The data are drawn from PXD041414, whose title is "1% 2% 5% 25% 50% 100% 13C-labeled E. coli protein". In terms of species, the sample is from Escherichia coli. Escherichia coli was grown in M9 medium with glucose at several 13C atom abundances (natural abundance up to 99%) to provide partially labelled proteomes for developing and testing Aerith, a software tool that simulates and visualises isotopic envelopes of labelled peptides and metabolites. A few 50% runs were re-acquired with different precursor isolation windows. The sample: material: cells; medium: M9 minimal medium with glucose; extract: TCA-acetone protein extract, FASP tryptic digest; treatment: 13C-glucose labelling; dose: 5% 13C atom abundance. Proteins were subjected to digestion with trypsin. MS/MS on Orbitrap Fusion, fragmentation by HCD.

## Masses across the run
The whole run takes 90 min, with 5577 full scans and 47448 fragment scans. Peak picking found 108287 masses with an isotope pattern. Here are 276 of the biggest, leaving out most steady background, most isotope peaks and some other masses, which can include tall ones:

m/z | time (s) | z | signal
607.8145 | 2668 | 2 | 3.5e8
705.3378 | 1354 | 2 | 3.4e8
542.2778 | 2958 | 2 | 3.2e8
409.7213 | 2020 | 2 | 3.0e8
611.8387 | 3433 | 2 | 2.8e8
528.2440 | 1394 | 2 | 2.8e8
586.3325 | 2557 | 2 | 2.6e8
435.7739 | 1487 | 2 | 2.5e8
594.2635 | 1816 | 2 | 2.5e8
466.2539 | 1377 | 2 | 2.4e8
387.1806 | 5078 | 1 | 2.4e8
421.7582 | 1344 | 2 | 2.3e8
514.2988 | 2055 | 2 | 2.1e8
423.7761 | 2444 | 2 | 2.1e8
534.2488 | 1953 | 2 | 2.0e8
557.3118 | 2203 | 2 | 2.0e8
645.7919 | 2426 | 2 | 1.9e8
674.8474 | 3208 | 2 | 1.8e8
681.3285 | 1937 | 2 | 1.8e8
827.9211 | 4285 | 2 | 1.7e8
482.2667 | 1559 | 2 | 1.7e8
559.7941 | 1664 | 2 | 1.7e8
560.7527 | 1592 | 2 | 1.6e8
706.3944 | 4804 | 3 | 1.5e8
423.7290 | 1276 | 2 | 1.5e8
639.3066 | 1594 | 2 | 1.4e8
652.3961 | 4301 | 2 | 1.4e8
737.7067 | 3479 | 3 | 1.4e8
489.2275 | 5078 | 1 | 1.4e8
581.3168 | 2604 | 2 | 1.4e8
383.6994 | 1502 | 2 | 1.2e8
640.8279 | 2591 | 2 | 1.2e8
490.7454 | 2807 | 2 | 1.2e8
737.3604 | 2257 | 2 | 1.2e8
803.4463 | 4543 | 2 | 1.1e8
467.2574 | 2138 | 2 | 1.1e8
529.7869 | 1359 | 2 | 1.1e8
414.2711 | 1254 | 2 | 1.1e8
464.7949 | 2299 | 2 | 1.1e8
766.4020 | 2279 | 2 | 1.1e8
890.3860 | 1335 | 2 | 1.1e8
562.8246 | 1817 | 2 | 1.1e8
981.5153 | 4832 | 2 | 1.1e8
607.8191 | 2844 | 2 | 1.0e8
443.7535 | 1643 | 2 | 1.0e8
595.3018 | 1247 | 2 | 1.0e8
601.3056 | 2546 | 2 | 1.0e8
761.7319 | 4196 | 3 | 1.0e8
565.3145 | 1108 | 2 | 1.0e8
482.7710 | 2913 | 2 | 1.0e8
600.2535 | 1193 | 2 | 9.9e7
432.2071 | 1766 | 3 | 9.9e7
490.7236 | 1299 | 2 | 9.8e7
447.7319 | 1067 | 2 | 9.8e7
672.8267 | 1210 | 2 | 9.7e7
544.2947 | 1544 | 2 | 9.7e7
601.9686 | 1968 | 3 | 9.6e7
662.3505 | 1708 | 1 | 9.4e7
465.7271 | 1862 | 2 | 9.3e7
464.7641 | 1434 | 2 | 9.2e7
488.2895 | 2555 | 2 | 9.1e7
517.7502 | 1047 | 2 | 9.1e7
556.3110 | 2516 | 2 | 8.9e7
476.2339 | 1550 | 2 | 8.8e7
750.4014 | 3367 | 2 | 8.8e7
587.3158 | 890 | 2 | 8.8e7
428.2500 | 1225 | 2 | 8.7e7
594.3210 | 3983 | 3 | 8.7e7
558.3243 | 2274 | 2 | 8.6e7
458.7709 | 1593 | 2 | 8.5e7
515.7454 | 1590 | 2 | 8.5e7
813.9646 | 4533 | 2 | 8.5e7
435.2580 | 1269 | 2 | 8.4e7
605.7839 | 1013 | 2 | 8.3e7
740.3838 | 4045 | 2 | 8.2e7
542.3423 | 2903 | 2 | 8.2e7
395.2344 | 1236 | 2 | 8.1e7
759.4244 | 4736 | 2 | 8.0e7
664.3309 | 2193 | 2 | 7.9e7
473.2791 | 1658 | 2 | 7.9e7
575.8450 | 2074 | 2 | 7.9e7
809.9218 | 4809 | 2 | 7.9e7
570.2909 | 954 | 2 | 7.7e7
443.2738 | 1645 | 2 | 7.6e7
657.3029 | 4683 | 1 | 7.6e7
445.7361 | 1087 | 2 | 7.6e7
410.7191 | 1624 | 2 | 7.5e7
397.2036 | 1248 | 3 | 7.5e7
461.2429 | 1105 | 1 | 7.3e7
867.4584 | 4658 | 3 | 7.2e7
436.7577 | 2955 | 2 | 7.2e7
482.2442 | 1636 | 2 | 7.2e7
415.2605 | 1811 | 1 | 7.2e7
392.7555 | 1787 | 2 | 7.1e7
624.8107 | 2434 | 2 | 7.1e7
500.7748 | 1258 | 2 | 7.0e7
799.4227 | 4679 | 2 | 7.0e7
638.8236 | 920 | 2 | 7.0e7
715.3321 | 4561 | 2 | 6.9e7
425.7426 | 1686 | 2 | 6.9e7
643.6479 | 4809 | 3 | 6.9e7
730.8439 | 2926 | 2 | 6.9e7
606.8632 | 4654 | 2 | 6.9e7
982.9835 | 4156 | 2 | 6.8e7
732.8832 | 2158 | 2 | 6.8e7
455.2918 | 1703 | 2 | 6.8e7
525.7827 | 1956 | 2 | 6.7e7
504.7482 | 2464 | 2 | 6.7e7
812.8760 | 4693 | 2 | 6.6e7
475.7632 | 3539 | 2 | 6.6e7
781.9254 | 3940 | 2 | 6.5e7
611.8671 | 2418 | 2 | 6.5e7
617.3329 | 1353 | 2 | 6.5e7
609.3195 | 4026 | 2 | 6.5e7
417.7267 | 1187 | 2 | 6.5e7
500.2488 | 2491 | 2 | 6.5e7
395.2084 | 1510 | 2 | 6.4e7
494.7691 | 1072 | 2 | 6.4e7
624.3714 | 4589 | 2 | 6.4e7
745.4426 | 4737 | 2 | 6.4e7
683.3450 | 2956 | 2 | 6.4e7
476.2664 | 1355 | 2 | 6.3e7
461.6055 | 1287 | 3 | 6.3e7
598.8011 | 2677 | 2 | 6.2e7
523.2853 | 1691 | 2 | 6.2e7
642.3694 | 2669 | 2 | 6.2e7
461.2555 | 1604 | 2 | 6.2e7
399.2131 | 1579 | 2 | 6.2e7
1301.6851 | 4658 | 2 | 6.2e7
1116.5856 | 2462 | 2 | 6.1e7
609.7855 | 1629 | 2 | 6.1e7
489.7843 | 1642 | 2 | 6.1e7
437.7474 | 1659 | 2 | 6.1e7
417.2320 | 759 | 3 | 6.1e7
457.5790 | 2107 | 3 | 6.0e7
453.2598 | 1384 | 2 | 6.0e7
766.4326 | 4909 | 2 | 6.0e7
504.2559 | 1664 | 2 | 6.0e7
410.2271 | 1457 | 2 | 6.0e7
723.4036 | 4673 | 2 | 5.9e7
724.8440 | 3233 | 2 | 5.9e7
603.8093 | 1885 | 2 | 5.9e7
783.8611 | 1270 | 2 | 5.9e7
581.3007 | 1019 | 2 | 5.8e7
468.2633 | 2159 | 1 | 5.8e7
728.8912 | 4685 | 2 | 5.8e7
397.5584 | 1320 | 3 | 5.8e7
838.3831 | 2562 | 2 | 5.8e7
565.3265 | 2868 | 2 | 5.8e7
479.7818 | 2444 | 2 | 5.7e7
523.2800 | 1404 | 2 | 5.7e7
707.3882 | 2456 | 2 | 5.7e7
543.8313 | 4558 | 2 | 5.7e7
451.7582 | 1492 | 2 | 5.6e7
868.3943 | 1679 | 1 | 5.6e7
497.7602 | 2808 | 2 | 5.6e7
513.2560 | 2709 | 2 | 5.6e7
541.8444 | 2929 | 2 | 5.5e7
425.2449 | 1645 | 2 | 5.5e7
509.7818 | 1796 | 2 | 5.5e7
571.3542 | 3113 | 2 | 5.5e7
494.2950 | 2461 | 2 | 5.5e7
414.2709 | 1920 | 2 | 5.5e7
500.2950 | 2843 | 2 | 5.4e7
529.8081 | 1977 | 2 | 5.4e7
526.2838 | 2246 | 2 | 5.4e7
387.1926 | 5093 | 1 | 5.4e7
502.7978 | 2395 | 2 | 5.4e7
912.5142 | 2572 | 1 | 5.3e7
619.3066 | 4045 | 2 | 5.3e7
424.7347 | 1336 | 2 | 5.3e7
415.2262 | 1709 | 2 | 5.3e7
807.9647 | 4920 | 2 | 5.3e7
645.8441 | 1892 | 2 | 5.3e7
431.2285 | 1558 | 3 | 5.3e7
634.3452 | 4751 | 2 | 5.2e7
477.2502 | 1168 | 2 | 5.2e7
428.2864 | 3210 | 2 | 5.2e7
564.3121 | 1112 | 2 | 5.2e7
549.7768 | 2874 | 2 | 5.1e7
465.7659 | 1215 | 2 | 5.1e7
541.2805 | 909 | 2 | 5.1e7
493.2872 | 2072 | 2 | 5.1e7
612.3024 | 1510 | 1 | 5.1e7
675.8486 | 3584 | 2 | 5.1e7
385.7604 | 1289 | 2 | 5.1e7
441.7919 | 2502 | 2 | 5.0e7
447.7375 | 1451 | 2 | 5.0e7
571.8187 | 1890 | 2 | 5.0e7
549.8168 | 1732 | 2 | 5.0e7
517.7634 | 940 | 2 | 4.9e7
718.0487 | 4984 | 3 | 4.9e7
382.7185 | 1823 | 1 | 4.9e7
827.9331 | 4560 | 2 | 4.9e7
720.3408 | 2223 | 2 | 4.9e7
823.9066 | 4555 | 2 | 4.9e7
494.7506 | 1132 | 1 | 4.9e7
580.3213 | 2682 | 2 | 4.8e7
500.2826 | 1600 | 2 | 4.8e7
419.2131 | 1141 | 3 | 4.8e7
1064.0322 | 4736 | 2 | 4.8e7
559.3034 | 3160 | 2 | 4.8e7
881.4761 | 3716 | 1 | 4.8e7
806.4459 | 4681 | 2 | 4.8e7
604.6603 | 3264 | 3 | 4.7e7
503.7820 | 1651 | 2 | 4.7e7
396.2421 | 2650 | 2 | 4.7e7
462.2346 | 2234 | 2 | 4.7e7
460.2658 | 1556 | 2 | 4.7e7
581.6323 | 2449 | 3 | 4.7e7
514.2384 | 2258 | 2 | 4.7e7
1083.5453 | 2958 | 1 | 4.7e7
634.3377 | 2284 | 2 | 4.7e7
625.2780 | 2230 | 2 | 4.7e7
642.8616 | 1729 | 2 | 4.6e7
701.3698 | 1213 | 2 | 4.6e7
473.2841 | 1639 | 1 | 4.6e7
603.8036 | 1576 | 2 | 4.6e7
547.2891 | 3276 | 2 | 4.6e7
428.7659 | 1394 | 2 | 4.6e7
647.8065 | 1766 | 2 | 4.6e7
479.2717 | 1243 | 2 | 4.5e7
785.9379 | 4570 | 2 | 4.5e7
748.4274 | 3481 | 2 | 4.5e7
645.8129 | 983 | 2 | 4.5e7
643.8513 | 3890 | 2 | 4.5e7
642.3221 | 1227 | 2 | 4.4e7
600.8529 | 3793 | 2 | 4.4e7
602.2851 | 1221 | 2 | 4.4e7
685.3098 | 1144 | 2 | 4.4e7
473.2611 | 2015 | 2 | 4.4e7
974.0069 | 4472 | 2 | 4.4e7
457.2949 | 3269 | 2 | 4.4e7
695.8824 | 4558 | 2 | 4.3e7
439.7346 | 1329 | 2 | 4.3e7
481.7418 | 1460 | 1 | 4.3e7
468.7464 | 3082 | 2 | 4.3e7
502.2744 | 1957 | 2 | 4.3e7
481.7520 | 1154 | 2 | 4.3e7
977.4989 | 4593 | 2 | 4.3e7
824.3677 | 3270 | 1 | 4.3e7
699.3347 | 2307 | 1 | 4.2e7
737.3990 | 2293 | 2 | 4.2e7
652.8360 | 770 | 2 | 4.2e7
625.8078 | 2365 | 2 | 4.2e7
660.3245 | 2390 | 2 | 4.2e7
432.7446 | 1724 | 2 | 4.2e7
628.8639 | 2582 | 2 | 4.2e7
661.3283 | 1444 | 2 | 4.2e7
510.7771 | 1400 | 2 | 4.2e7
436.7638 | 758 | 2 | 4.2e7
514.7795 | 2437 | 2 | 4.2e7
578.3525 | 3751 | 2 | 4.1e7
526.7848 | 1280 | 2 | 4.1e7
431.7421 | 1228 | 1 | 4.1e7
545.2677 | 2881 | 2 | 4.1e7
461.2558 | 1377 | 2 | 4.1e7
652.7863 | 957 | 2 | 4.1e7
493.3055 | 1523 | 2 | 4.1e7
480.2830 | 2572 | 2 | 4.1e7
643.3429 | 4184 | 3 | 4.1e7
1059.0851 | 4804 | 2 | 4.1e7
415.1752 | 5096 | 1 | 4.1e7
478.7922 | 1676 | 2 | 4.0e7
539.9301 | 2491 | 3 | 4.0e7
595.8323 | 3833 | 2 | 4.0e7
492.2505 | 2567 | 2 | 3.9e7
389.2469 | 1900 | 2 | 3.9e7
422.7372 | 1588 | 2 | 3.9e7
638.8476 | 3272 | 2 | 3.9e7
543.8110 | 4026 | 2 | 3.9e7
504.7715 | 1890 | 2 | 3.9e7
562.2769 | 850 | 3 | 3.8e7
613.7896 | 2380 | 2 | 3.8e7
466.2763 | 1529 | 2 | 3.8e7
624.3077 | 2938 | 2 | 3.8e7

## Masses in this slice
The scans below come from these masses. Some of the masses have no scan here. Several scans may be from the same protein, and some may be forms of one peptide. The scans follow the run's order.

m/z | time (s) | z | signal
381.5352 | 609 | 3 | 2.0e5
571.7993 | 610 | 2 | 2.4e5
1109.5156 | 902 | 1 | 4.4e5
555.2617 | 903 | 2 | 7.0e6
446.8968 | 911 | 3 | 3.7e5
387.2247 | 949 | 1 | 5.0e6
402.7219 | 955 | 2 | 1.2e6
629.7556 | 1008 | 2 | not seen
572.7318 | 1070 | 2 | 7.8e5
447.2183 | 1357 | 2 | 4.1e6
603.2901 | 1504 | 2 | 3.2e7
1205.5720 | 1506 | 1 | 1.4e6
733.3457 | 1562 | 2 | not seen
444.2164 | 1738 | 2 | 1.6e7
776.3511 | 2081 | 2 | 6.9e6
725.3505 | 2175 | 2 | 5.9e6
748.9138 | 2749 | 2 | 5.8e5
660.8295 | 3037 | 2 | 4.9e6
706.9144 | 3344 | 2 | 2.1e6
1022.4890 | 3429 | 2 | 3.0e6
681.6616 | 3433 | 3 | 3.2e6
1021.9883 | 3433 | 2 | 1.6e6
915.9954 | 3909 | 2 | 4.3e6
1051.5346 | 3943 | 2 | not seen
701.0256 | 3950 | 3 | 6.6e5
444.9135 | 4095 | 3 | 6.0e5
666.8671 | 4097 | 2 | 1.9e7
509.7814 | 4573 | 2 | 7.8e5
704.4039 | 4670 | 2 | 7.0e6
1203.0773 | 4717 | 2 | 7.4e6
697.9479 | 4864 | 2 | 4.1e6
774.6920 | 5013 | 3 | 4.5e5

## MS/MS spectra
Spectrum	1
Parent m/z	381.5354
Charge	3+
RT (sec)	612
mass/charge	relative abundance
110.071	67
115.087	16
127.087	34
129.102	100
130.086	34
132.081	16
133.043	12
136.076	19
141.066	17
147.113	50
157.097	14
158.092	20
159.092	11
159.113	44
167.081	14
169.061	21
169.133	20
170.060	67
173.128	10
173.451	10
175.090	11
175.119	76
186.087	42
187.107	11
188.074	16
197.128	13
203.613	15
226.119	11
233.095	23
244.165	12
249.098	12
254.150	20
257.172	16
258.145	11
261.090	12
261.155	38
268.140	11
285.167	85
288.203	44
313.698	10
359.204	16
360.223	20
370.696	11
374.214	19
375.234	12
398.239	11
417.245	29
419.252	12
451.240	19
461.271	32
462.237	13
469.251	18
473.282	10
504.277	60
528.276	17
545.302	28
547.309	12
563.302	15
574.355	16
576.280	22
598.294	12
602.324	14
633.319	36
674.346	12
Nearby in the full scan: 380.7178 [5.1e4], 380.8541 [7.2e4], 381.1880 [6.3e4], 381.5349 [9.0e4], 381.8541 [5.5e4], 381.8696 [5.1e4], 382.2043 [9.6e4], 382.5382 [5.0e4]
Candidate: RQPSEQELR - almost certain
Protein: Bifunctional purine biosynthesis protein PurH (purH, P15639)
Fragment matches: {"175.119": "y(1)", "288.203": "y(2)", "417.245": "y(3)", "545.302": "y(4)", "674.346": "y(5)", "285.167": "b(2)", "469.251": "b(4)", "598.294": "b(5)", "158.092": "y(1)-NH3", "528.276": "y(4)-NH3", "268.140": "b(2)-NH3", "451.240": "b(4)-H2O", "257.172": "a(2)"}

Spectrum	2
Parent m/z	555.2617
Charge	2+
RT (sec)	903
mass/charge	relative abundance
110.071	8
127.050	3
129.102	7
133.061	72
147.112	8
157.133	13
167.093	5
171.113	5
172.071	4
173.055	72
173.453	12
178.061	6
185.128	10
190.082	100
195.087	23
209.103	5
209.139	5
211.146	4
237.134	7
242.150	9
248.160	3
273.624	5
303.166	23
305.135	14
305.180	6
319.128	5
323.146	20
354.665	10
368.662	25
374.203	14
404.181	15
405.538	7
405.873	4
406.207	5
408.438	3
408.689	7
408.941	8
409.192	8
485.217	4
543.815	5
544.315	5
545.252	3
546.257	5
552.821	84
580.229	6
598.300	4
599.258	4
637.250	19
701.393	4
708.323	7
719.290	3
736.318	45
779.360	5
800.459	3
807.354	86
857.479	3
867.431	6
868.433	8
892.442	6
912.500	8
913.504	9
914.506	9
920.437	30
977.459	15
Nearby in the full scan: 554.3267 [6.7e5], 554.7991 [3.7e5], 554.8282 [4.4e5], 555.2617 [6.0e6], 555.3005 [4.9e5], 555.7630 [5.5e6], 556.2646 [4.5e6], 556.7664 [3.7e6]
Candidate: HANPC(cam)GVAIGN - almost certain
Protein: Bifunctional purine biosynthesis protein PurH (purH, P15639)
Fragment matches: {"133.061": "y(1)", "190.082": "y(2)", "303.166": "y(3)", "374.203": "y(4)", "209.103": "b(2)", "323.146": "b(3)", "580.229": "b(5)", "637.250": "b(6)", "319.128": "b(6)²⁺", "736.318": "b(7)", "368.662": "b(7)²⁺", "807.354": "b(8)", "404.181": "b(8)²⁺", "920.437": "b(9)", "977.459": "b(10)", "172.071": "y(2)-H2O", "173.055": "y(2)-NH3", "305.135": "b(3)-H2O", "719.290": "b(7)-NH3", "708.323": "a(7)", "779.360": "a(8)", "892.442": "a(9)", "546.257": "p-H2O²⁺", "157.133": "int. AI-CO", "171.113": "int. VA", "185.128": "int. AI", "242.150": "int. AIG", "485.217": "int. PC(cam)GVA", "598.300": "int. PC(cam)GVAI", "110.071": "immonium H"}

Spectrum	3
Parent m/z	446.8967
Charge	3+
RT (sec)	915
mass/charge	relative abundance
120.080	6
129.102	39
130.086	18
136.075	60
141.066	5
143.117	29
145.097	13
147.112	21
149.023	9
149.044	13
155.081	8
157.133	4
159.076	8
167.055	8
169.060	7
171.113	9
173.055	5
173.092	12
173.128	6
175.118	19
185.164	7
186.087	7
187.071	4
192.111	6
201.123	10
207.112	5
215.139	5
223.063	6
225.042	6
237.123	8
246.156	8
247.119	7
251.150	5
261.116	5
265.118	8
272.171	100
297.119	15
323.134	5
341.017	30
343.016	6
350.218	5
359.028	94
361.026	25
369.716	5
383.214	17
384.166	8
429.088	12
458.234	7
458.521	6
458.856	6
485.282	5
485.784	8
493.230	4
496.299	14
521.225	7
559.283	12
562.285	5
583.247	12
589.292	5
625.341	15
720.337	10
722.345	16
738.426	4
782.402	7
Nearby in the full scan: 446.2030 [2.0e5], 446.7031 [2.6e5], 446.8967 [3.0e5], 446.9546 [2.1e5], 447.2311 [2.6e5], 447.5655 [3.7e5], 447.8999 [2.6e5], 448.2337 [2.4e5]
Candidate: QGQATDIEIHAR - highly likely
Protein: ATP-dependent Clp protease proteolytic subunit (clpP, P0A6G9)
Fragment matches: {"175.118": "y(1)", "246.156": "y(2)", "383.214": "y(3)", "192.111": "y(3)²⁺", "496.299": "y(4)", "625.341": "y(5)", "738.426": "y(6)", "369.716": "y(6)²⁺", "186.087": "b(2)", "169.060": "b(2)-NH3", "297.119": "b(3)-NH3", "583.247": "b(6)-H2O"}

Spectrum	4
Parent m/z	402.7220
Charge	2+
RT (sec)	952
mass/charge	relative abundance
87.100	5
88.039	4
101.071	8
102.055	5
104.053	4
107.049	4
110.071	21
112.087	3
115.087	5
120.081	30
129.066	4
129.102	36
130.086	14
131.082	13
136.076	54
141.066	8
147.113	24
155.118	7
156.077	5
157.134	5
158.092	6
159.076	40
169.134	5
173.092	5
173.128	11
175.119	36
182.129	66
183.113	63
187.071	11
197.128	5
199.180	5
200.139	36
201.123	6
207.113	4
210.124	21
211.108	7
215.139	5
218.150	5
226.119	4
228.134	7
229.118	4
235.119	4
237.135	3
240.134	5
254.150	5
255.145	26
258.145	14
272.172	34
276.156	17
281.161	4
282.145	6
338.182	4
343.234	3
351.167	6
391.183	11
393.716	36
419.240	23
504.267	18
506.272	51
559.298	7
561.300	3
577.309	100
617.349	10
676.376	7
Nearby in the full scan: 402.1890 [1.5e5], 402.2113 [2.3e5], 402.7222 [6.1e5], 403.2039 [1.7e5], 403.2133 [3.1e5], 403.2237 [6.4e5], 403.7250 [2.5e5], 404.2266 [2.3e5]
Candidate: QVASFPR - almost certain
Protein: Tol-Pal system protein TolB (tolB, P0A857)
Fragment matches: {"175.119": "y(1)", "272.172": "y(2)", "419.240": "y(3)", "506.272": "y(4)", "577.309": "y(5)", "676.376": "y(6)", "228.134": "b(2)", "158.092": "y(1)-NH3", "255.145": "y(2)-NH3", "559.298": "y(5)-H2O", "210.124": "b(2)-H2O", "211.108": "b(2)-NH3", "281.161": "b(3)-H2O", "282.145": "b(3)-NH3", "101.071": "a(1)", "200.139": "a(2)", "393.716": "p-H2O²⁺", "131.082": "int. AS-CO", "141.066": "int. AS-H2O", "159.076": "int. AS", "240.134": "int. VAS-H2O", "258.145": "int. VAS", "112.087": "immonium R-NH3", "120.081": "immonium F"}

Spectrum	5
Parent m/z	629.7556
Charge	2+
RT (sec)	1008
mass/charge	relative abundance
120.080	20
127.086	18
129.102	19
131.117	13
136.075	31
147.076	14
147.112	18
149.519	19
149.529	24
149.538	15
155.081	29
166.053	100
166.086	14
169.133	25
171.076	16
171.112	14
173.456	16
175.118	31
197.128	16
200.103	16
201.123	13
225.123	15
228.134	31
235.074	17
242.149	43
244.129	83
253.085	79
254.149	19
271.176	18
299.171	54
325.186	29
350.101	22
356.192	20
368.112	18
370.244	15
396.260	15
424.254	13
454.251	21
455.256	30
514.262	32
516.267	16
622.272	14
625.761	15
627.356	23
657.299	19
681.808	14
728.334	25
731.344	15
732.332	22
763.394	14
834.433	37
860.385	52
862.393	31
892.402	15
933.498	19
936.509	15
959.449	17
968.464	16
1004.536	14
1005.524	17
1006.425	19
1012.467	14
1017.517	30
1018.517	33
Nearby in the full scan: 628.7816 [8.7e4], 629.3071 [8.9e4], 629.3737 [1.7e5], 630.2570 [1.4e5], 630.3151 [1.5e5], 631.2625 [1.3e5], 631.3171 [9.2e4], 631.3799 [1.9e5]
Candidate: AFEHTAAYDSM(ox) - almost certain
Protein: Bifunctional purine biosynthesis protein PurH (purH, P15639)
Fragment matches: {"166.053": "y(1)", "253.085": "y(2)", "368.112": "y(3)", "657.299": "b(6)", "728.334": "b(7)", "1006.425": "b(9)", "235.074": "y(2)-H2O", "350.101": "y(3)-H2O", "244.129": "int. TAA", "120.080": "immonium F", "136.075": "immonium Y"}

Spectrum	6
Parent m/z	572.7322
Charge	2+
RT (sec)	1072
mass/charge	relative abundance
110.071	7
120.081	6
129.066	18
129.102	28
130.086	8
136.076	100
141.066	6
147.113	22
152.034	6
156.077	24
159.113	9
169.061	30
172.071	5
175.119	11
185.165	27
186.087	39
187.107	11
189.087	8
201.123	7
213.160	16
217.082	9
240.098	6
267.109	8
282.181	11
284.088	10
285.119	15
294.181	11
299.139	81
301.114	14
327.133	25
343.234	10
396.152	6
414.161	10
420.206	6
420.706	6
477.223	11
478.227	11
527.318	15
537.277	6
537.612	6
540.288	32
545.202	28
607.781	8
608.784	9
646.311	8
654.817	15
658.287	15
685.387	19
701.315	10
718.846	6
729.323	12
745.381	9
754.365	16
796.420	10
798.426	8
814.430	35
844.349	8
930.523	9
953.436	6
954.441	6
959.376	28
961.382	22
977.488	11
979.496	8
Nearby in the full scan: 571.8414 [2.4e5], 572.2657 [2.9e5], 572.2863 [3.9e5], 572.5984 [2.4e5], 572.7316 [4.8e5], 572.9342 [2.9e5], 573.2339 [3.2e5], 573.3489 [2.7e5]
Candidate: GQDDAIMEEH - almost certain
Protein: Bifunctional purine biosynthesis protein PurH (purH, P15639)
Fragment matches: {"156.077": "y(1)", "285.119": "y(2)", "414.161": "y(3)", "545.202": "y(4)", "658.287": "y(5)", "729.323": "y(6)", "844.349": "y(7)", "959.376": "y(8)", "186.087": "b(2)", "301.114": "b(3)", "267.109": "y(2)-H2O", "396.152": "y(3)-H2O", "169.061": "b(2)-NH3", "284.088": "b(3)-NH3", "110.071": "immonium H"}

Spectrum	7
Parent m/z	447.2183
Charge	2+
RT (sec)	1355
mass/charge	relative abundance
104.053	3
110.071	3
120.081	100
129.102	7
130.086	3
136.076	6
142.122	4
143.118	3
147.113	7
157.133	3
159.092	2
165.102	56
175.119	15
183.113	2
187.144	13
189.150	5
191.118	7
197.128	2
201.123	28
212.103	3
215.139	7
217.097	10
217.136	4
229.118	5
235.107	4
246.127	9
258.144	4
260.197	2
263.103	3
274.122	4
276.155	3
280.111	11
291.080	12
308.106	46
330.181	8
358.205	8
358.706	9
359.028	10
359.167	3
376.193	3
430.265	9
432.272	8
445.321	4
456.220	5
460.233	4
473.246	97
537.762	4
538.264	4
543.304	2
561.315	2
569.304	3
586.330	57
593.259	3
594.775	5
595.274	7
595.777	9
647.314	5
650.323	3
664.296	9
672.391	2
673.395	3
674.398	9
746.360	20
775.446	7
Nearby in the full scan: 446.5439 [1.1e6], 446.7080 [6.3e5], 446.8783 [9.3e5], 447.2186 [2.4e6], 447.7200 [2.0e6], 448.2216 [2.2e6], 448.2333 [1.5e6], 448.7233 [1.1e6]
Candidate: FC(cam)LPNSR - almost certain
Protein: ATP-dependent Clp protease proteolytic subunit (clpP, P0A6G9)
Fragment matches: {"175.119": "y(1)", "376.193": "y(3)", "473.246": "y(4)", "586.330": "y(5)", "746.360": "y(6)", "308.106": "b(2)", "359.167": "y(3)-NH3", "456.220": "y(4)-NH3", "569.304": "y(5)-NH3", "280.111": "a(2)", "212.103": "int. PN", "246.127": "int. C(cam)L-CO", "274.122": "int. C(cam)L", "120.081": "immonium F"}

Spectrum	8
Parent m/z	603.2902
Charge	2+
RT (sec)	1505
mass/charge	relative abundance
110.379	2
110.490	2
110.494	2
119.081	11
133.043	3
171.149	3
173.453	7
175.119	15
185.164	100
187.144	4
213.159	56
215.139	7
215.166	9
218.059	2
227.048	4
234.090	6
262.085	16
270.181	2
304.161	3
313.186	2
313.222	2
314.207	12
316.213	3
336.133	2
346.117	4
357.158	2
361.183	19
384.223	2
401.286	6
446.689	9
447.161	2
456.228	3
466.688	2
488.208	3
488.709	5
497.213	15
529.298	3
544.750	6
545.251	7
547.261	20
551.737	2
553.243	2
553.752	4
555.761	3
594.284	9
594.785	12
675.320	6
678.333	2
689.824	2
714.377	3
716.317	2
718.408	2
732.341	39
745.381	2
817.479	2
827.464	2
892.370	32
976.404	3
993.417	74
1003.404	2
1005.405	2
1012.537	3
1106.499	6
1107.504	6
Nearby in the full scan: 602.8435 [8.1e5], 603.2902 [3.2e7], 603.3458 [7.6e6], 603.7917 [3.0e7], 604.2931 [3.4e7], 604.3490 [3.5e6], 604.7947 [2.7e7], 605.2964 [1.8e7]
Candidate: VLTC(cam)GQWGER - almost certain
Protein: Bifunctional purine biosynthesis protein PurH (purH, P15639)
Fragment matches: {"175.119": "y(1)", "304.161": "y(2)", "361.183": "y(3)", "547.261": "y(4)", "675.320": "y(5)", "732.341": "y(6)", "892.370": "y(7)", "446.689": "y(7)²⁺", "993.417": "y(8)", "497.213": "y(8)²⁺", "1106.499": "y(9)", "553.752": "y(9)²⁺", "213.159": "b(2)", "314.207": "b(3)", "488.208": "y(8)-H2O²⁺", "544.750": "y(9)-H2O²⁺", "456.228": "b(4)-H2O", "185.164": "a(2)", "594.284": "p-H2O²⁺", "187.144": "int. LT-CO", "215.139": "int. LT", "218.059": "int. C(cam)G", "234.090": "int. TC(cam)-CO", "262.085": "int. TC(cam)", "346.117": "int. C(cam)GQ", "447.161": "int. TC(cam)GQ", "133.043": "immonium C(cam)", "545.251": "y(9)-H2O²⁺ M+1", "594.785": "p-H2O²⁺ M+1", "1107.504": "y(9) M+1"}

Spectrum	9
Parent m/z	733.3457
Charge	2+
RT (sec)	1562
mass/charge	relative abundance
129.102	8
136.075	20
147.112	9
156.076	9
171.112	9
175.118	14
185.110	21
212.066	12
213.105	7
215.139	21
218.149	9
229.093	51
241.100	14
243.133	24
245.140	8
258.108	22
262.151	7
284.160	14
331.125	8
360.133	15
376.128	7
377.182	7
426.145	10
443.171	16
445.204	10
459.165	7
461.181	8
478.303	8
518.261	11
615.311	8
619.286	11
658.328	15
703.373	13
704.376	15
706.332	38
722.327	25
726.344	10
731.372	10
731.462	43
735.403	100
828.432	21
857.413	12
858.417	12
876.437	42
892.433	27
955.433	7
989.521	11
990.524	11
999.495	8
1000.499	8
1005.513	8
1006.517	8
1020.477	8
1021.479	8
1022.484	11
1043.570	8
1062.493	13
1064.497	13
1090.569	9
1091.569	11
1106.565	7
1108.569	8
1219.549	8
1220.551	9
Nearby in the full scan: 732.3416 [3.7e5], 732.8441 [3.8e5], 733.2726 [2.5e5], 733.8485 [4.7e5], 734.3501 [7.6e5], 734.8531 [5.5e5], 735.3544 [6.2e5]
Candidate: NNM(ox)TIGIGAGQMSR - about even; alternatively NNMTIGIGAGQM(ox)SR - about even
The fragments leave the site open.
Protein: Bifunctional purine biosynthesis protein PurH (purH, P15639)
Fragment matches, taking the likeliest candidate: {"175.118": "y(1)", "262.151": "y(2)", "706.332": "y(7)", "876.437": "y(9)", "989.521": "y(10)", "1090.569": "y(11)", "229.093": "b(2)", "376.128": "b(3)", "858.417": "y(9)-H2O", "212.066": "b(2)-NH3", "459.165": "b(4)-H2O", "990.524": "y(10) M+1", "1091.569": "y(11) M+1"}

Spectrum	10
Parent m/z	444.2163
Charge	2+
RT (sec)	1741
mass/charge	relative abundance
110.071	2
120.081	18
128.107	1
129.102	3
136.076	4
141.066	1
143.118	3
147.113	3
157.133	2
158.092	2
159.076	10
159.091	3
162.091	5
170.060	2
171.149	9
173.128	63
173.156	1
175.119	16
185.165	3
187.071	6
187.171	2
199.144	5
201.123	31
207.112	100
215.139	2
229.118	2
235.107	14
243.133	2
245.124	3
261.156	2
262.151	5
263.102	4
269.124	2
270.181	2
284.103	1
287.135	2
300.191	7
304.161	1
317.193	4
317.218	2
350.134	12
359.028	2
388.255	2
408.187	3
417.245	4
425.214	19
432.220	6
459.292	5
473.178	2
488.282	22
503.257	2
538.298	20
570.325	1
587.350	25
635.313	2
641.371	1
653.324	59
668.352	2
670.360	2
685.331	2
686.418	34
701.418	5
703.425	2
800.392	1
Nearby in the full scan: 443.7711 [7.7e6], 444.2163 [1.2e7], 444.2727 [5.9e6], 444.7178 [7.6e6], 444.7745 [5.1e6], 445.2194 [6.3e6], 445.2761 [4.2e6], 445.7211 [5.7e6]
Candidate: SFDIYSR - more likely than not
Protein: ATP-dependent Clp protease proteolytic subunit (clpP, P0A6G9), if the peptide is right
Fragment matches: {"175.119": "y(1)", "262.151": "y(2)", "425.214": "y(3)", "538.298": "y(4)", "653.324": "y(5)", "800.392": "y(6)", "235.107": "b(2)", "350.134": "b(3)", "158.092": "y(1)-NH3", "245.124": "y(2)-NH3", "408.187": "y(3)-NH3", "635.313": "y(5)-H2O", "207.112": "a(2)", "229.118": "int. DI", "263.102": "int. FD", "120.081": "immonium F", "136.076": "immonium Y"}
Likely interfering peptide: SIVVAIER (2+), giving b(2) 201.123, b(3) 300.191, y(2) 304.161, y(3) 417.245, y(4) 488.282, y(5) 587.350, y(6) 686.418

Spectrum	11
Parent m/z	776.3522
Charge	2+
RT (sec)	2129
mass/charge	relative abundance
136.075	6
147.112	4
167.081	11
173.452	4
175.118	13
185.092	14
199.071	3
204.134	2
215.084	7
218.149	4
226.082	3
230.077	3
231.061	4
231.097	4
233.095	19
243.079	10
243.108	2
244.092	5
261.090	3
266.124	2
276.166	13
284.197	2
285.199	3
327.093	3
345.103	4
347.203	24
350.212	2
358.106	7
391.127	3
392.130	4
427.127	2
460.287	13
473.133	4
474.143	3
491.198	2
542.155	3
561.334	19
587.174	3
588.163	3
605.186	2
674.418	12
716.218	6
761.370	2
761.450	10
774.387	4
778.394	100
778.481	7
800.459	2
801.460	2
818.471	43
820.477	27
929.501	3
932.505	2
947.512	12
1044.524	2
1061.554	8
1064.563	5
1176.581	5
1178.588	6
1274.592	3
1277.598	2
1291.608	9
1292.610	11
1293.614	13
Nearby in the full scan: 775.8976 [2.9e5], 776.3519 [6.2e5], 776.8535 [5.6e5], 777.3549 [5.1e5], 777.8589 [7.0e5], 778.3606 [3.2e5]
Candidate: EMDDNEGSLTLATR - almost certain
Protein: Bifunctional purine biosynthesis protein PurH (purH, P15639)
Fragment matches: {"175.118": "y(1)", "276.166": "y(2)", "347.203": "y(3)", "460.287": "y(4)", "561.334": "y(5)", "674.418": "y(6)", "761.450": "y(7)", "818.471": "y(8)", "947.512": "y(9)", "1061.554": "y(10)", "1176.581": "y(11)", "1291.608": "y(12)", "261.090": "b(2)", "605.186": "b(5)", "800.459": "y(8)-H2O", "929.501": "y(9)-H2O", "1044.524": "y(10)-NH3", "1274.592": "y(12)-NH3", "243.079": "b(2)-H2O", "358.106": "b(3)-H2O", "473.133": "b(4)-H2O", "587.174": "b(5)-H2O", "588.163": "b(5)-NH3", "716.218": "b(6)-H2O", "233.095": "a(2)", "226.082": "int. NE-H2O", "230.077": "int. DN", "231.061": "int. DD", "244.092": "int. NE", "345.103": "int. DDN", "474.143": "int. DDNE", "1292.610": "y(12) M+1", "1293.614": "y(12) M+2"}

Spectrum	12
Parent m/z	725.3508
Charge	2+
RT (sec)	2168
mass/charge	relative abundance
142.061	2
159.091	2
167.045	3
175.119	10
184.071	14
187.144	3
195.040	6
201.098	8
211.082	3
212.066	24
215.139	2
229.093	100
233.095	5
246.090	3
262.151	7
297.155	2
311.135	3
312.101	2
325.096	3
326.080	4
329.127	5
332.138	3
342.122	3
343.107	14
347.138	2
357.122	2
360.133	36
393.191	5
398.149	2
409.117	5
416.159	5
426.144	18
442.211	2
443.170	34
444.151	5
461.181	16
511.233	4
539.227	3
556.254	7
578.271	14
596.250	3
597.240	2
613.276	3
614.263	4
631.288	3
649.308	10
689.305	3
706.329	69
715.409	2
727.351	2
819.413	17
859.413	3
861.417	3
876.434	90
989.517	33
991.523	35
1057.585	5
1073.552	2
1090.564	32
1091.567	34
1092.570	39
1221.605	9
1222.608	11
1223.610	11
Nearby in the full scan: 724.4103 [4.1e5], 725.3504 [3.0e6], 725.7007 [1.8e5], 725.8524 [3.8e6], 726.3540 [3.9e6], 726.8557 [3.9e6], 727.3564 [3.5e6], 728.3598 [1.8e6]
Candidate: NNMTIGIGAGQMSR - almost certain
Protein: Bifunctional purine biosynthesis protein PurH (purH, P15639)
Fragment matches: {"175.119": "y(1)", "262.151": "y(2)", "393.191": "y(3)", "578.271": "y(5)", "649.308": "y(6)", "706.329": "y(7)", "819.413": "y(8)", "876.434": "y(9)", "989.517": "y(10)", "1090.564": "y(11)", "1221.605": "y(12)", "229.093": "b(2)", "360.133": "b(3)", "461.181": "b(4)", "631.288": "b(6)", "689.305": "y(7)-NH3", "859.413": "y(9)-NH3", "211.082": "b(2)-H2O", "212.066": "b(2)-NH3", "342.122": "b(3)-H2O", "343.107": "b(3)-NH3", "443.170": "b(4)-H2O", "444.151": "b(4)-NH3", "556.254": "b(5)-H2O", "613.276": "b(6)-H2O", "614.263": "b(6)-NH3", "201.098": "a(2)", "332.138": "a(3)", "187.144": "int. TI-CO", "215.139": "int. TI", "233.095": "int. MT", "246.090": "int. NM", "329.127": "int. NMT-H2O", "347.138": "int. NMT", "1091.567": "y(11) M+1", "1092.570": "y(11) M+2", "1222.608": "y(12) M+1", "1223.610": "y(12) M+2"}

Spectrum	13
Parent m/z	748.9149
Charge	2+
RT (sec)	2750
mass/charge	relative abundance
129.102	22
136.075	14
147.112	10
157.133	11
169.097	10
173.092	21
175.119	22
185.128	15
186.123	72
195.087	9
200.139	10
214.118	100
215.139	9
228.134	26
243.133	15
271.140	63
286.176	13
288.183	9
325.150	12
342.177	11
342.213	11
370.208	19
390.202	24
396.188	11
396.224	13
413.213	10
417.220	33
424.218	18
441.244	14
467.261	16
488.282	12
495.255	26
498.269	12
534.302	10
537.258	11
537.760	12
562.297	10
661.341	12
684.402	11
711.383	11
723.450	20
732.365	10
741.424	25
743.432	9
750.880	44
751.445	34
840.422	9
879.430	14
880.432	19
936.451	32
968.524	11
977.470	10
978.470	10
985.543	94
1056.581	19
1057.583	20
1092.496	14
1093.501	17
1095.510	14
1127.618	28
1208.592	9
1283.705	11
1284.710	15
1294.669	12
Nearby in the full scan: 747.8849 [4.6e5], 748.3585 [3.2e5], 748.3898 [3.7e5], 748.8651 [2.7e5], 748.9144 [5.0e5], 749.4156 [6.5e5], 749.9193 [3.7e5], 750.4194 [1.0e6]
Candidate: NVGVAAPFGPVNVQK - almost certain
Protein: Uncharacterized protein YidR (yidR, P31455)
Fragment matches: {"147.112": "y(1)", "488.282": "y(4)", "684.402": "y(6)", "741.424": "y(7)", "985.543": "y(9)", "1056.581": "y(10)", "1127.618": "y(11)", "1283.705": "y(13)", "214.118": "b(2)", "271.140": "b(3)", "370.208": "b(4)", "441.244": "b(5)", "129.102": "y(1)-H2O", "968.524": "y(9)-NH3", "424.218": "b(5)-NH3", "495.255": "b(6)-NH3", "186.123": "a(2)", "342.213": "a(4)", "169.097": "int. AP", "200.139": "int. VQ-CO", "228.134": "int. VQ", "342.177": "int. NVQ", "498.269": "int. PFGPV", "1057.583": "y(10) M+1", "1284.710": "y(13) M+1"}

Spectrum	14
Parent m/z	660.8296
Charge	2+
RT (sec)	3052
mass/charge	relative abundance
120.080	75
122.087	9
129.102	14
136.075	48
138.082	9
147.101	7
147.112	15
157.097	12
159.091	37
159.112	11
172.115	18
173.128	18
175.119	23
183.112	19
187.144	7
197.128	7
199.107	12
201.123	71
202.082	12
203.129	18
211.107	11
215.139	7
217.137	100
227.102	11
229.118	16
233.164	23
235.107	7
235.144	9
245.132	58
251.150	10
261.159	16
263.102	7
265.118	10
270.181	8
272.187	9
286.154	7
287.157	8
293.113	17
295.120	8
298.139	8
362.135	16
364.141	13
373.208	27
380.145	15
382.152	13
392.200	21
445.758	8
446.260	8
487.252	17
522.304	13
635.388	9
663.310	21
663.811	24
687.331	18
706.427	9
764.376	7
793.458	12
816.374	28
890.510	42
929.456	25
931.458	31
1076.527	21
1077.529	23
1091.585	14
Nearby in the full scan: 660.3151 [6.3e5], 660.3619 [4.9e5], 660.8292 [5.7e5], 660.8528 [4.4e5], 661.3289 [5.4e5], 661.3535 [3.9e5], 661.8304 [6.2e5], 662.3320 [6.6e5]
Candidate: MLFLEAENPEK - almost certain
Protein: ATP-dependent Clp protease proteolytic subunit (clpP, P0A6G9)
Fragment matches: {"147.112": "y(1)", "373.208": "y(3)", "487.252": "y(4)", "687.331": "y(6)", "816.374": "y(7)", "929.456": "y(8)", "1076.527": "y(9)", "245.132": "b(2)", "392.200": "b(3)", "129.102": "y(1)-H2O", "217.137": "a(2)", "120.080": "immonium F", "1077.529": "y(9) M+1"}

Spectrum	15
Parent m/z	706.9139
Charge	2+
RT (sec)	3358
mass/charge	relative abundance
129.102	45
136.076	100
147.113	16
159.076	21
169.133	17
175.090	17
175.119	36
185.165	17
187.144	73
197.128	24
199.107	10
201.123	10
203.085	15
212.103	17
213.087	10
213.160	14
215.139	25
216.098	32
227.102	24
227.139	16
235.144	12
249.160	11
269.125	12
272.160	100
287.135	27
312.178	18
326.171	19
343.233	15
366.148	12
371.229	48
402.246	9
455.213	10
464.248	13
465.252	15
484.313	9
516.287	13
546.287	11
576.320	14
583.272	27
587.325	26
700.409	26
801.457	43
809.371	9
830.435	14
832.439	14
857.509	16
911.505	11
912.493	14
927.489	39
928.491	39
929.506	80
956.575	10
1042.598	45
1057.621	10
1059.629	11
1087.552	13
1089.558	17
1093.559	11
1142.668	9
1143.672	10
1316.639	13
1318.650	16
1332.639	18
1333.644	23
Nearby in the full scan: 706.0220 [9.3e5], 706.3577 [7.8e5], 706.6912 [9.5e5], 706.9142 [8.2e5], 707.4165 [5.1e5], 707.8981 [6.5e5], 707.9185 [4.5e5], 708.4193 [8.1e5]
Candidate: SALVIQTLANGAVR - almost certain
Protein: Tol-Pal system protein TolB (tolB, P0A857)
Fragment matches: {"175.119": "y(1)", "402.246": "y(4)", "516.287": "y(5)", "587.325": "y(6)", "700.409": "y(7)", "801.457": "y(8)", "1042.598": "y(10)", "159.076": "b(2)", "272.160": "b(3)", "371.229": "b(4)", "484.313": "b(5)", "911.505": "y(9)-H2O", "912.493": "y(9)-NH3", "343.233": "a(4)"}
Likely interfering peptide: TNAATVAVIQDALK (2+), giving y(1) 147.113, b(2) 216.098, b(3) 287.135, y(8) 857.509, y(9) 956.575, y(10) 1057.621

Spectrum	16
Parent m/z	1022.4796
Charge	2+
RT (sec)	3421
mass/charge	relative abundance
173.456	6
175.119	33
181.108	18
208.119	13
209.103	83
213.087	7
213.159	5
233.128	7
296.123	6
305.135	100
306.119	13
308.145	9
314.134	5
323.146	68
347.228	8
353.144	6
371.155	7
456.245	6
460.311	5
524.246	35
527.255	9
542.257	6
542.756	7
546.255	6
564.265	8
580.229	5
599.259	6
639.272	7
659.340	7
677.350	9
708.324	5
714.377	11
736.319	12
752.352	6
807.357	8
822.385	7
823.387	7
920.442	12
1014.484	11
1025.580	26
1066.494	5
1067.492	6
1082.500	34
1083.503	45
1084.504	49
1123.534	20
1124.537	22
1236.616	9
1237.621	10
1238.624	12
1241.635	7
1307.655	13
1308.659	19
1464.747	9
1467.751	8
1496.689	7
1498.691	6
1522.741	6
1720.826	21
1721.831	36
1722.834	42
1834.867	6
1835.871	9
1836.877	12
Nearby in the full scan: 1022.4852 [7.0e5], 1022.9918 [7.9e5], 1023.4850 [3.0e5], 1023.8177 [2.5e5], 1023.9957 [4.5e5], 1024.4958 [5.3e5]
Against scan 2, this peptide measures about 934.44 Da heavier. Recurring here: scan 2's b(2), b(3), b(5), b(7), b(8) and b(9). Shifted by that mass: scan 2's y(1) to 1067.492 (y(9) here), y(2) to 1124.537 (y(10) here), y(3) to 1237.621 (y(11) here), y(4) to 1308.659 (y(12) here).
Candidate: HANPC(cam)GVAIGN(deam)SILDAYDR - more likely than not; alternatively HANPC(cam)GVAIGNSILDAYDR selected as M+1 - less likely
Either deamidation, or the instrument picked a heavier isotope.
Protein: Bifunctional purine biosynthesis protein PurH (purH, P15639), if the peptide is right
Fragment matches, taking the likeliest candidate: {"175.119": "y(1)", "524.246": "y(4)", "639.272": "y(5)", "752.352": "y(6)", "1067.492": "y(9)", "1124.537": "y(10)", "1237.621": "y(11)", "1308.659": "y(12)", "1464.747": "y(14)", "1721.831": "y(16)", "1835.871": "y(17)", "209.103": "b(2)", "323.146": "b(3)", "580.229": "b(5)", "736.319": "b(7)", "807.357": "b(8)", "920.442": "b(9)", "305.135": "b(3)-H2O", "306.119": "b(3)-NH3", "181.108": "a(2)", "708.324": "a(7)", "1238.624": "y(11) M+1", "1722.834": "y(16) M+1", "1836.877": "y(17) M+1"}

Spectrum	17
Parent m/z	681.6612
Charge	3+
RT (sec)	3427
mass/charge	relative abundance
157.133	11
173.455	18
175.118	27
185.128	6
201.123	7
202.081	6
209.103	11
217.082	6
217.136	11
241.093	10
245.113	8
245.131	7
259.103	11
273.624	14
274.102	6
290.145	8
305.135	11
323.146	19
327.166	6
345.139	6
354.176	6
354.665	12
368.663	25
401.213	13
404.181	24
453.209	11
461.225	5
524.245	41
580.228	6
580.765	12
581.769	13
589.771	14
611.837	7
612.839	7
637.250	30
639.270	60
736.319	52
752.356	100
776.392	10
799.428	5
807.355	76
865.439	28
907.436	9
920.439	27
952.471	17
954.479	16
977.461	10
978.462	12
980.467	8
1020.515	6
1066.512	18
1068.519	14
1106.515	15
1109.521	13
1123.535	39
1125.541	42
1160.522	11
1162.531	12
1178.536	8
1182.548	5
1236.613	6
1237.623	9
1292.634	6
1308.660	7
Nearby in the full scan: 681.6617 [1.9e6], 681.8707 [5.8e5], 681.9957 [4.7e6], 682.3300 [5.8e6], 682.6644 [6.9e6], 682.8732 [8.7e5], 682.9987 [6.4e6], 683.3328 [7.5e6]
Relative to scan 2, the neutral mass is about 933.45 Da heavier. The peaks in common include scan 2's b(5), b(6), b(7), b(7)²⁺, b(8), b(8)²⁺, b(9) and b(10). Shifted by that mass: that scan's y(1) to 1066.512 (y(9) here), y(2) to 1123.535 (y(10) here), y(3) to 1236.613 (y(11) here).
Candidate: HANPC(cam)GVAIGNSILDAYDR - almost certain
Protein: Bifunctional purine biosynthesis protein PurH (purH, P15639)
Fragment matches: {"175.118": "y(1)", "290.145": "y(2)", "453.209": "y(3)", "524.245": "y(4)", "639.270": "y(5)", "752.356": "y(6)", "865.439": "y(7)", "952.471": "y(8)", "1066.512": "y(9)", "1123.535": "y(10)", "1236.613": "y(11)", "209.103": "b(2)", "323.146": "b(3)", "580.228": "b(5)", "637.250": "b(6)", "736.319": "b(7)", "368.663": "b(7)²⁺", "807.355": "b(8)", "404.181": "b(8)²⁺", "920.439": "b(9)", "977.461": "b(10)", "1178.536": "b(12)", "589.771": "b(12)²⁺", "1106.515": "y(10)-NH3", "305.135": "b(3)-H2O", "1160.522": "b(12)-H2O", "580.765": "b(12)-H2O²⁺", "157.133": "int. AI-CO", "185.128": "int. AI", "201.123": "int. SI", "202.081": "int. NS", "241.093": "int. GNS-H2O", "259.103": "int. GNS", "978.462": "b(10) M+1", "1237.623": "y(11) M+1"}

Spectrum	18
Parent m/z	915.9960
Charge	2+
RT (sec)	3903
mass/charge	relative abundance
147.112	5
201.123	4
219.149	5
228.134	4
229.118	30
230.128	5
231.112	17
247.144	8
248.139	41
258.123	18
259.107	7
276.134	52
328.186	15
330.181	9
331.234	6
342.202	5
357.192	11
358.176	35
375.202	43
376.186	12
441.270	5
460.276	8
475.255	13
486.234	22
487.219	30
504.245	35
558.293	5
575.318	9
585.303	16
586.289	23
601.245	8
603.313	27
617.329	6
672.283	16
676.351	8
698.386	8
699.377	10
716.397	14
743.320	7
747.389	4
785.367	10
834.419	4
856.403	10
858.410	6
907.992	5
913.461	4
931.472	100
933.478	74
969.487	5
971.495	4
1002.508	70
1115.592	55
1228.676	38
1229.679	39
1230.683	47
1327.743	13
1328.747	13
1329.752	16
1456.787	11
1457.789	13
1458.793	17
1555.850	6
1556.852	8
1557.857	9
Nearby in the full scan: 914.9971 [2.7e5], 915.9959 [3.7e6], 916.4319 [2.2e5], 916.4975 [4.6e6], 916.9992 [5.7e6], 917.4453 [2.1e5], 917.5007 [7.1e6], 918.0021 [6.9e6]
Candidate: QFVEVIIAPSASEEALK - almost certain
Protein: Bifunctional purine biosynthesis protein PurH (purH, P15639)
Fragment matches: {"147.112": "y(1)", "331.234": "y(3)", "460.276": "y(4)", "676.351": "y(6)", "747.389": "y(7)", "834.419": "y(8)", "931.472": "y(9)", "1002.508": "y(10)", "1115.592": "y(11)", "1228.676": "y(12)", "1327.743": "y(13)", "1456.787": "y(14)", "1555.850": "y(15)", "276.134": "b(2)", "375.202": "b(3)", "504.245": "b(4)", "603.313": "b(5)", "716.397": "b(6)", "913.461": "y(9)-H2O", "258.123": "b(2)-H2O", "259.107": "b(2)-NH3", "357.192": "b(3)-H2O", "358.176": "b(3)-NH3", "486.234": "b(4)-H2O", "487.219": "b(4)-NH3", "585.303": "b(5)-H2O", "586.289": "b(5)-NH3", "698.386": "b(6)-H2O", "699.377": "b(6)-NH3", "248.139": "a(2)", "575.318": "a(5)", "201.123": "int. VE-CO", "219.149": "int. FV-CO", "229.118": "int. VE", "247.144": "int. FV", "328.186": "int. VEV", "342.202": "int. EVI", "376.186": "int. FVE", "441.270": "int. VEVI", "475.255": "int. FVEV", "601.245": "int. PSASEE", "1229.679": "y(12) M+1", "1230.683": "y(12) M+2", "1328.747": "y(13) M+1", "1329.752": "y(13) M+2", "1457.789": "y(14) M+1", "1458.793": "y(14) M+2", "1556.852": "y(15) M+1", "1557.857": "y(15) M+2"}

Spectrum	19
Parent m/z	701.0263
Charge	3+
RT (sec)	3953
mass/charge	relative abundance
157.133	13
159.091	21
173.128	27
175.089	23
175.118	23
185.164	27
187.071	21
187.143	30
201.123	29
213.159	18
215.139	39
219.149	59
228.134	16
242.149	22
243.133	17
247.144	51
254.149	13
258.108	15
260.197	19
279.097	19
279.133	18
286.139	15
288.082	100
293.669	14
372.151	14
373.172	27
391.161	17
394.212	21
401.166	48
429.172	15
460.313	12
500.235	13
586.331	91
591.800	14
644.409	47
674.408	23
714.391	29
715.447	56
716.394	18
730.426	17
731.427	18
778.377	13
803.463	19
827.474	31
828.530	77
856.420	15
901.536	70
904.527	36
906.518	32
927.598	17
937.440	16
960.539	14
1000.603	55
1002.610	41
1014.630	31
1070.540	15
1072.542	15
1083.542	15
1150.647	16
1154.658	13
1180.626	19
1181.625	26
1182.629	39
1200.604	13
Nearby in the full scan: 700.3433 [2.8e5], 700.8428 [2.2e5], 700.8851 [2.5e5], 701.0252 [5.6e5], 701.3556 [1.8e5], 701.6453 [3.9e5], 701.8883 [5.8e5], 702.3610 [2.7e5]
Candidate: DGIDAAAAAGVTC(cam)VIQPGGSIR selected as M+2 - highly likely
Protein: Bifunctional purine biosynthesis protein PurH (purH, P15639)
Fragment matches: {"175.118": "y(1)", "586.331": "y(6)", "293.669": "y(6)²⁺", "714.391": "y(7)", "827.474": "y(8)", "286.139": "b(3)", "401.166": "b(4)", "373.172": "a(4)"}

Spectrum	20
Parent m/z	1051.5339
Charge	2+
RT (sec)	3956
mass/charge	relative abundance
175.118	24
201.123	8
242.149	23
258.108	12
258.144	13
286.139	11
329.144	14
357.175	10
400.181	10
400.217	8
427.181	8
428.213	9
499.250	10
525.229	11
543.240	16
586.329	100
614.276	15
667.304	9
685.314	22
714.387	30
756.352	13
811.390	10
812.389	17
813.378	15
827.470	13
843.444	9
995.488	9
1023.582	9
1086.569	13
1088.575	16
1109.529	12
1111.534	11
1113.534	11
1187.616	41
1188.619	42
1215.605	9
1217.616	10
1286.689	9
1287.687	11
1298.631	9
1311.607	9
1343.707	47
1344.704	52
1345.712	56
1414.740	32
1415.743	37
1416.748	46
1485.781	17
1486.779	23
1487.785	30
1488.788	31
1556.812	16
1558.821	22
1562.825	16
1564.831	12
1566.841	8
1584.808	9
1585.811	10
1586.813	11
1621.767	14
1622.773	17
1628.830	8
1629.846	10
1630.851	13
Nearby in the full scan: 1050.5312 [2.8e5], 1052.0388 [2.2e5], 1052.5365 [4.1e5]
Candidate: DGIDAAAAAGVTC(cam)VIQPGGSIR selected as M+3 - almost certain
Protein: Bifunctional purine biosynthesis protein PurH (purH, P15639)
Fragment matches: {"175.118": "y(1)", "586.329": "y(6)", "714.387": "y(7)", "827.470": "y(8)", "1086.569": "y(10)", "1187.616": "y(11)", "1286.689": "y(12)", "1343.707": "y(13)", "1414.740": "y(14)", "1485.781": "y(15)", "1556.812": "y(16)", "286.139": "b(3)", "543.240": "b(6)", "614.276": "b(7)", "685.314": "b(8)", "756.352": "b(9)", "813.378": "b(10)", "525.229": "b(6)-H2O", "667.304": "b(8)-H2O", "258.144": "a(3)", "258.108": "int. DAA", "329.144": "int. DAAA", "357.175": "int. GIDA", "1188.619": "y(11) M+1", "1287.687": "y(12) M+1", "1344.704": "y(13) M+1", "1345.712": "y(13) M+2", "1415.743": "y(14) M+1", "1416.748": "y(14) M+2", "1486.779": "y(15) M+1", "1487.785": "y(15) M+2", "1488.788": "y(15) M+3"}

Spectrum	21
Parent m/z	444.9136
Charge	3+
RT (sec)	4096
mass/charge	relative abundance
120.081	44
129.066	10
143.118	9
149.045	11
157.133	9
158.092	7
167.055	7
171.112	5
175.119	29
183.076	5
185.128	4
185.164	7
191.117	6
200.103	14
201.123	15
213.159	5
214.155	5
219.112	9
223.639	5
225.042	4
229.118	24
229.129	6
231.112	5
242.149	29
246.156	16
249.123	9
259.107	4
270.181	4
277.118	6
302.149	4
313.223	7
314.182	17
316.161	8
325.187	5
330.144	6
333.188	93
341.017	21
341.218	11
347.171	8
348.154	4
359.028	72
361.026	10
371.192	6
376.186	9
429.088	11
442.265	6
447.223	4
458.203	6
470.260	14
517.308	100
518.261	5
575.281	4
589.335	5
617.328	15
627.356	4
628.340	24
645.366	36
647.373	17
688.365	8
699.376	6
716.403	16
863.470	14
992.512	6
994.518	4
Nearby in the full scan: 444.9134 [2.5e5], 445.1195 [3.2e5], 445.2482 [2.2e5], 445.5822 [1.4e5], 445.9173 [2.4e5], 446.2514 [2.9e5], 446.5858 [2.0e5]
Candidate: AGIVEFAQALSAR - almost certain
Protein: Bifunctional purine biosynthesis protein PurH (purH, P15639)
Fragment matches: {"175.119": "y(1)", "246.156": "y(2)", "333.188": "y(3)", "223.639": "y(4)²⁺", "517.308": "y(5)", "645.366": "y(6)", "716.403": "y(7)", "863.470": "y(8)", "992.512": "y(9)", "129.066": "b(2)", "242.149": "b(3)", "341.218": "b(4)", "470.260": "b(5)", "617.328": "b(6)", "688.365": "b(7)", "158.092": "y(1)-NH3", "229.129": "y(2)-NH3", "316.161": "y(3)-NH3", "627.356": "y(6)-H2O", "628.340": "y(6)-NH3", "314.182": "y(6)-H2O²⁺", "699.376": "y(7)-NH3", "214.155": "a(3)", "313.223": "a(4)", "442.265": "a(5)", "589.335": "a(6)", "143.118": "int. GI-CO", "157.133": "int. AL-CO", "171.112": "int. GI", "185.128": "int. AL", "185.164": "int. IV-CO", "191.117": "int. FA-CO", "200.103": "int. AQ", "201.123": "int. LS", "213.159": "int. IV", "219.112": "int. FA", "229.118": "int. VE", "249.123": "int. EF-CO", "259.107": "int. EF-H2O", "270.181": "int. GIV", "277.118": "int. EF", "330.144": "int. EFA-H2O", "347.171": "int. FAQ", "348.154": "int. EFA", "376.186": "int. VEF", "447.223": "int. VEFA", "120.081": "immonium F"}

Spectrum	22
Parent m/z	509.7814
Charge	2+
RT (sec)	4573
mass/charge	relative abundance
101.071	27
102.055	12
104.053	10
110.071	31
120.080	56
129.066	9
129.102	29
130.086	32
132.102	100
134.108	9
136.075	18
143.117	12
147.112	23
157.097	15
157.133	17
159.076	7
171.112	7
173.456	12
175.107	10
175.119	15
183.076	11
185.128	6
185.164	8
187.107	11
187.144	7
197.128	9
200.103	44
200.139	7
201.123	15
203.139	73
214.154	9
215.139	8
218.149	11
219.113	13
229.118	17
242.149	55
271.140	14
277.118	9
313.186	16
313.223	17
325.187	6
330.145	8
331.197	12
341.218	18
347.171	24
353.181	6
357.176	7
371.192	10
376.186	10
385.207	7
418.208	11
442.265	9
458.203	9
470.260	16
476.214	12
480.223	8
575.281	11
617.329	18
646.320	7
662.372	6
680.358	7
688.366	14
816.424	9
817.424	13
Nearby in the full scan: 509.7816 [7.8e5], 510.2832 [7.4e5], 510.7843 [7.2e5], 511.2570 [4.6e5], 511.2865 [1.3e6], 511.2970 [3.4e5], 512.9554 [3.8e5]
Relative to scan 21, this peptide measures about 314.17 Da lighter. The peaks in common include that scan's b(2), b(3), b(4), b(5), b(6) and b(7). Shifted by that mass: that scan's y(5) to 203.139 (y(2) here), y(6) to 331.197 (y(3) here).
Candidate: AGIVEFAQAL - almost certain
Protein: Bifunctional purine biosynthesis protein PurH (purH, P15639)
Fragment matches: {"132.102": "y(1)", "203.139": "y(2)", "331.197": "y(3)", "129.066": "b(2)", "242.149": "b(3)", "341.218": "b(4)", "470.260": "b(5)", "617.329": "b(6)", "688.366": "b(7)", "816.424": "b(8)", "185.128": "y(2)-H2O", "313.186": "y(3)-H2O", "385.207": "y(4)-NH3", "101.071": "a(2)", "214.154": "a(3)", "313.223": "a(4)", "442.265": "a(5)", "271.140": "int. AQA", "347.171": "int. FAQ", "376.186": "int. VEF", "418.208": "int. FAQA", "476.214": "int. EFAQ", "102.055": "immonium E", "120.080": "immonium F"}

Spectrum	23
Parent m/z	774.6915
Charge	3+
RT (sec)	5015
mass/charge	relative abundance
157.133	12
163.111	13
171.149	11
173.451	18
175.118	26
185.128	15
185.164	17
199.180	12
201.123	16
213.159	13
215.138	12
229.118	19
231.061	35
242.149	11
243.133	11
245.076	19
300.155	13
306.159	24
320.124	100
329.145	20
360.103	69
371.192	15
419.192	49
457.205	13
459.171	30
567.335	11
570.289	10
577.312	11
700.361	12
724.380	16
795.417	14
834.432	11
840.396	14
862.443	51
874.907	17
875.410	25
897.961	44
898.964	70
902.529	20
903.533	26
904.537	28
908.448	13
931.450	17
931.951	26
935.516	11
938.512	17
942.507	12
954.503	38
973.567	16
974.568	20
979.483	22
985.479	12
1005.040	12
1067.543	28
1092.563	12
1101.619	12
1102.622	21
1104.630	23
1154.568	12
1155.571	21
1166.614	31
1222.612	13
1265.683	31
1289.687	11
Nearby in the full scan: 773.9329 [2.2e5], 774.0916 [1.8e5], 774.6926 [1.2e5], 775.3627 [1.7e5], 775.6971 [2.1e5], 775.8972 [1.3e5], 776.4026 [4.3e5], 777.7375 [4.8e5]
Candidate: DDEVIAAADEHGIAMLFTDMR selected as M+2 - more likely than not
Protein: Bifunctional purine biosynthesis protein PurH (purH, P15639), if the peptide is right
Fragment matches: {"175.118": "y(1)", "306.159": "y(2)", "1154.568": "y(10)", "874.907": "y(16)²⁺", "931.450": "y(17)²⁺", "231.061": "b(2)", "360.103": "b(3)", "459.171": "b(4)", "875.410": "y(16)²⁺ M+1", "931.951": "y(17)²⁺ M+1", "1155.571": "y(10) M+1"}

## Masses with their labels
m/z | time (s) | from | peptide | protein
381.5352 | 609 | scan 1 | RQPSEQELR | purH
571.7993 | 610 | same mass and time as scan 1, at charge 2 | RQPSEQELR | purH
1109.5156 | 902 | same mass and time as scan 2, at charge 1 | HANPC(cam)GVAIGN | purH
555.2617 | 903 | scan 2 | HANPC(cam)GVAIGN | purH
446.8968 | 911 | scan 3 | QGQATDIEIHAR | clpP
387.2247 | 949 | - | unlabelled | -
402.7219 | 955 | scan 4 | QVASFPR | tolB
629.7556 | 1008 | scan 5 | AFEHTAAYDSM(ox) | purH
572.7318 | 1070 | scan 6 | GQDDAIMEEH | purH
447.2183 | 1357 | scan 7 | FC(cam)LPNSR | clpP
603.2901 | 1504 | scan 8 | VLTC(cam)GQWGER | purH
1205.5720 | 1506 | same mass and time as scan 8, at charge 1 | VLTC(cam)GQWGER | purH
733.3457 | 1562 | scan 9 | NNM(ox)TIGIGAGQMSR (site uncertain) | purH
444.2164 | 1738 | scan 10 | SFDIYSR (uncertain) | clpP, if the peptide is right
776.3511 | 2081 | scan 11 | EMDDNEGSLTLATR | purH
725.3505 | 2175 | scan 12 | NNMTIGIGAGQMSR | purH
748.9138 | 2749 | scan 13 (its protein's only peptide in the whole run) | NVGVAAPFGPVNVQK | yidR (rests on one peptide)
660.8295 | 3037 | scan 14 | MLFLEAENPEK | clpP
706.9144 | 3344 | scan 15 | SALVIQTLANGAVR | tolB
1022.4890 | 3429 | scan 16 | HANPC(cam)GVAIGN(deam)SILDAYDR (uncertain) | purH, if the peptide is right
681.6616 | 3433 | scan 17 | HANPC(cam)GVAIGNSILDAYDR | purH
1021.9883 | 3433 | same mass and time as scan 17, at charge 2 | HANPC(cam)GVAIGNSILDAYDR | purH
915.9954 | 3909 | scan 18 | QFVEVIIAPSASEEALK | purH
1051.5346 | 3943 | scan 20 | DGIDAAAAAGVTC(cam)VIQPGGSIR selected as M+3 | purH
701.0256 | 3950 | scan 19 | DGIDAAAAAGVTC(cam)VIQPGGSIR selected as M+2 | purH
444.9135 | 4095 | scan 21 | AGIVEFAQALSAR | purH
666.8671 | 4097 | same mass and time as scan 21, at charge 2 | AGIVEFAQALSAR | purH
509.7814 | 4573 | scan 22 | AGIVEFAQAL | purH
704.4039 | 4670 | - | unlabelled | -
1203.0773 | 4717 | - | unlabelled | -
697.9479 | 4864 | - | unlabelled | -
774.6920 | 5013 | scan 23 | DDEVIAAADEHGIAMLFTDMR selected as M+2 (uncertain) | purH, if the peptide is right

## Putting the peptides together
- Scans 1, 2, 5, 6, 8, 9, 11, 12, 17, 18, 19, 20, 21 and 22: 12 peptides of Bifunctional purine biosynthesis protein PurH (purH, P15639). These scans cover residues 18-30, 84-93, 159-172, 179-189, 288-306, 338-354, 364-373, 407-415, 437-450 and 483-504 of its 529 residues. Scans 16 and 23 may belong here too.
- Scans 3, 7 and 14: 3 peptides of ATP-dependent Clp protease proteolytic subunit (clpP, P0A6G9). These scans cover residues 61-71, 126-132 and 143-154 of its 207 residues. Scan 10 may belong here too.
- Scans 4 and 15: 2 peptides of Tol-Pal system protein TolB (tolB, P0A857). These scans cover residues 224-244 of its 430 residues.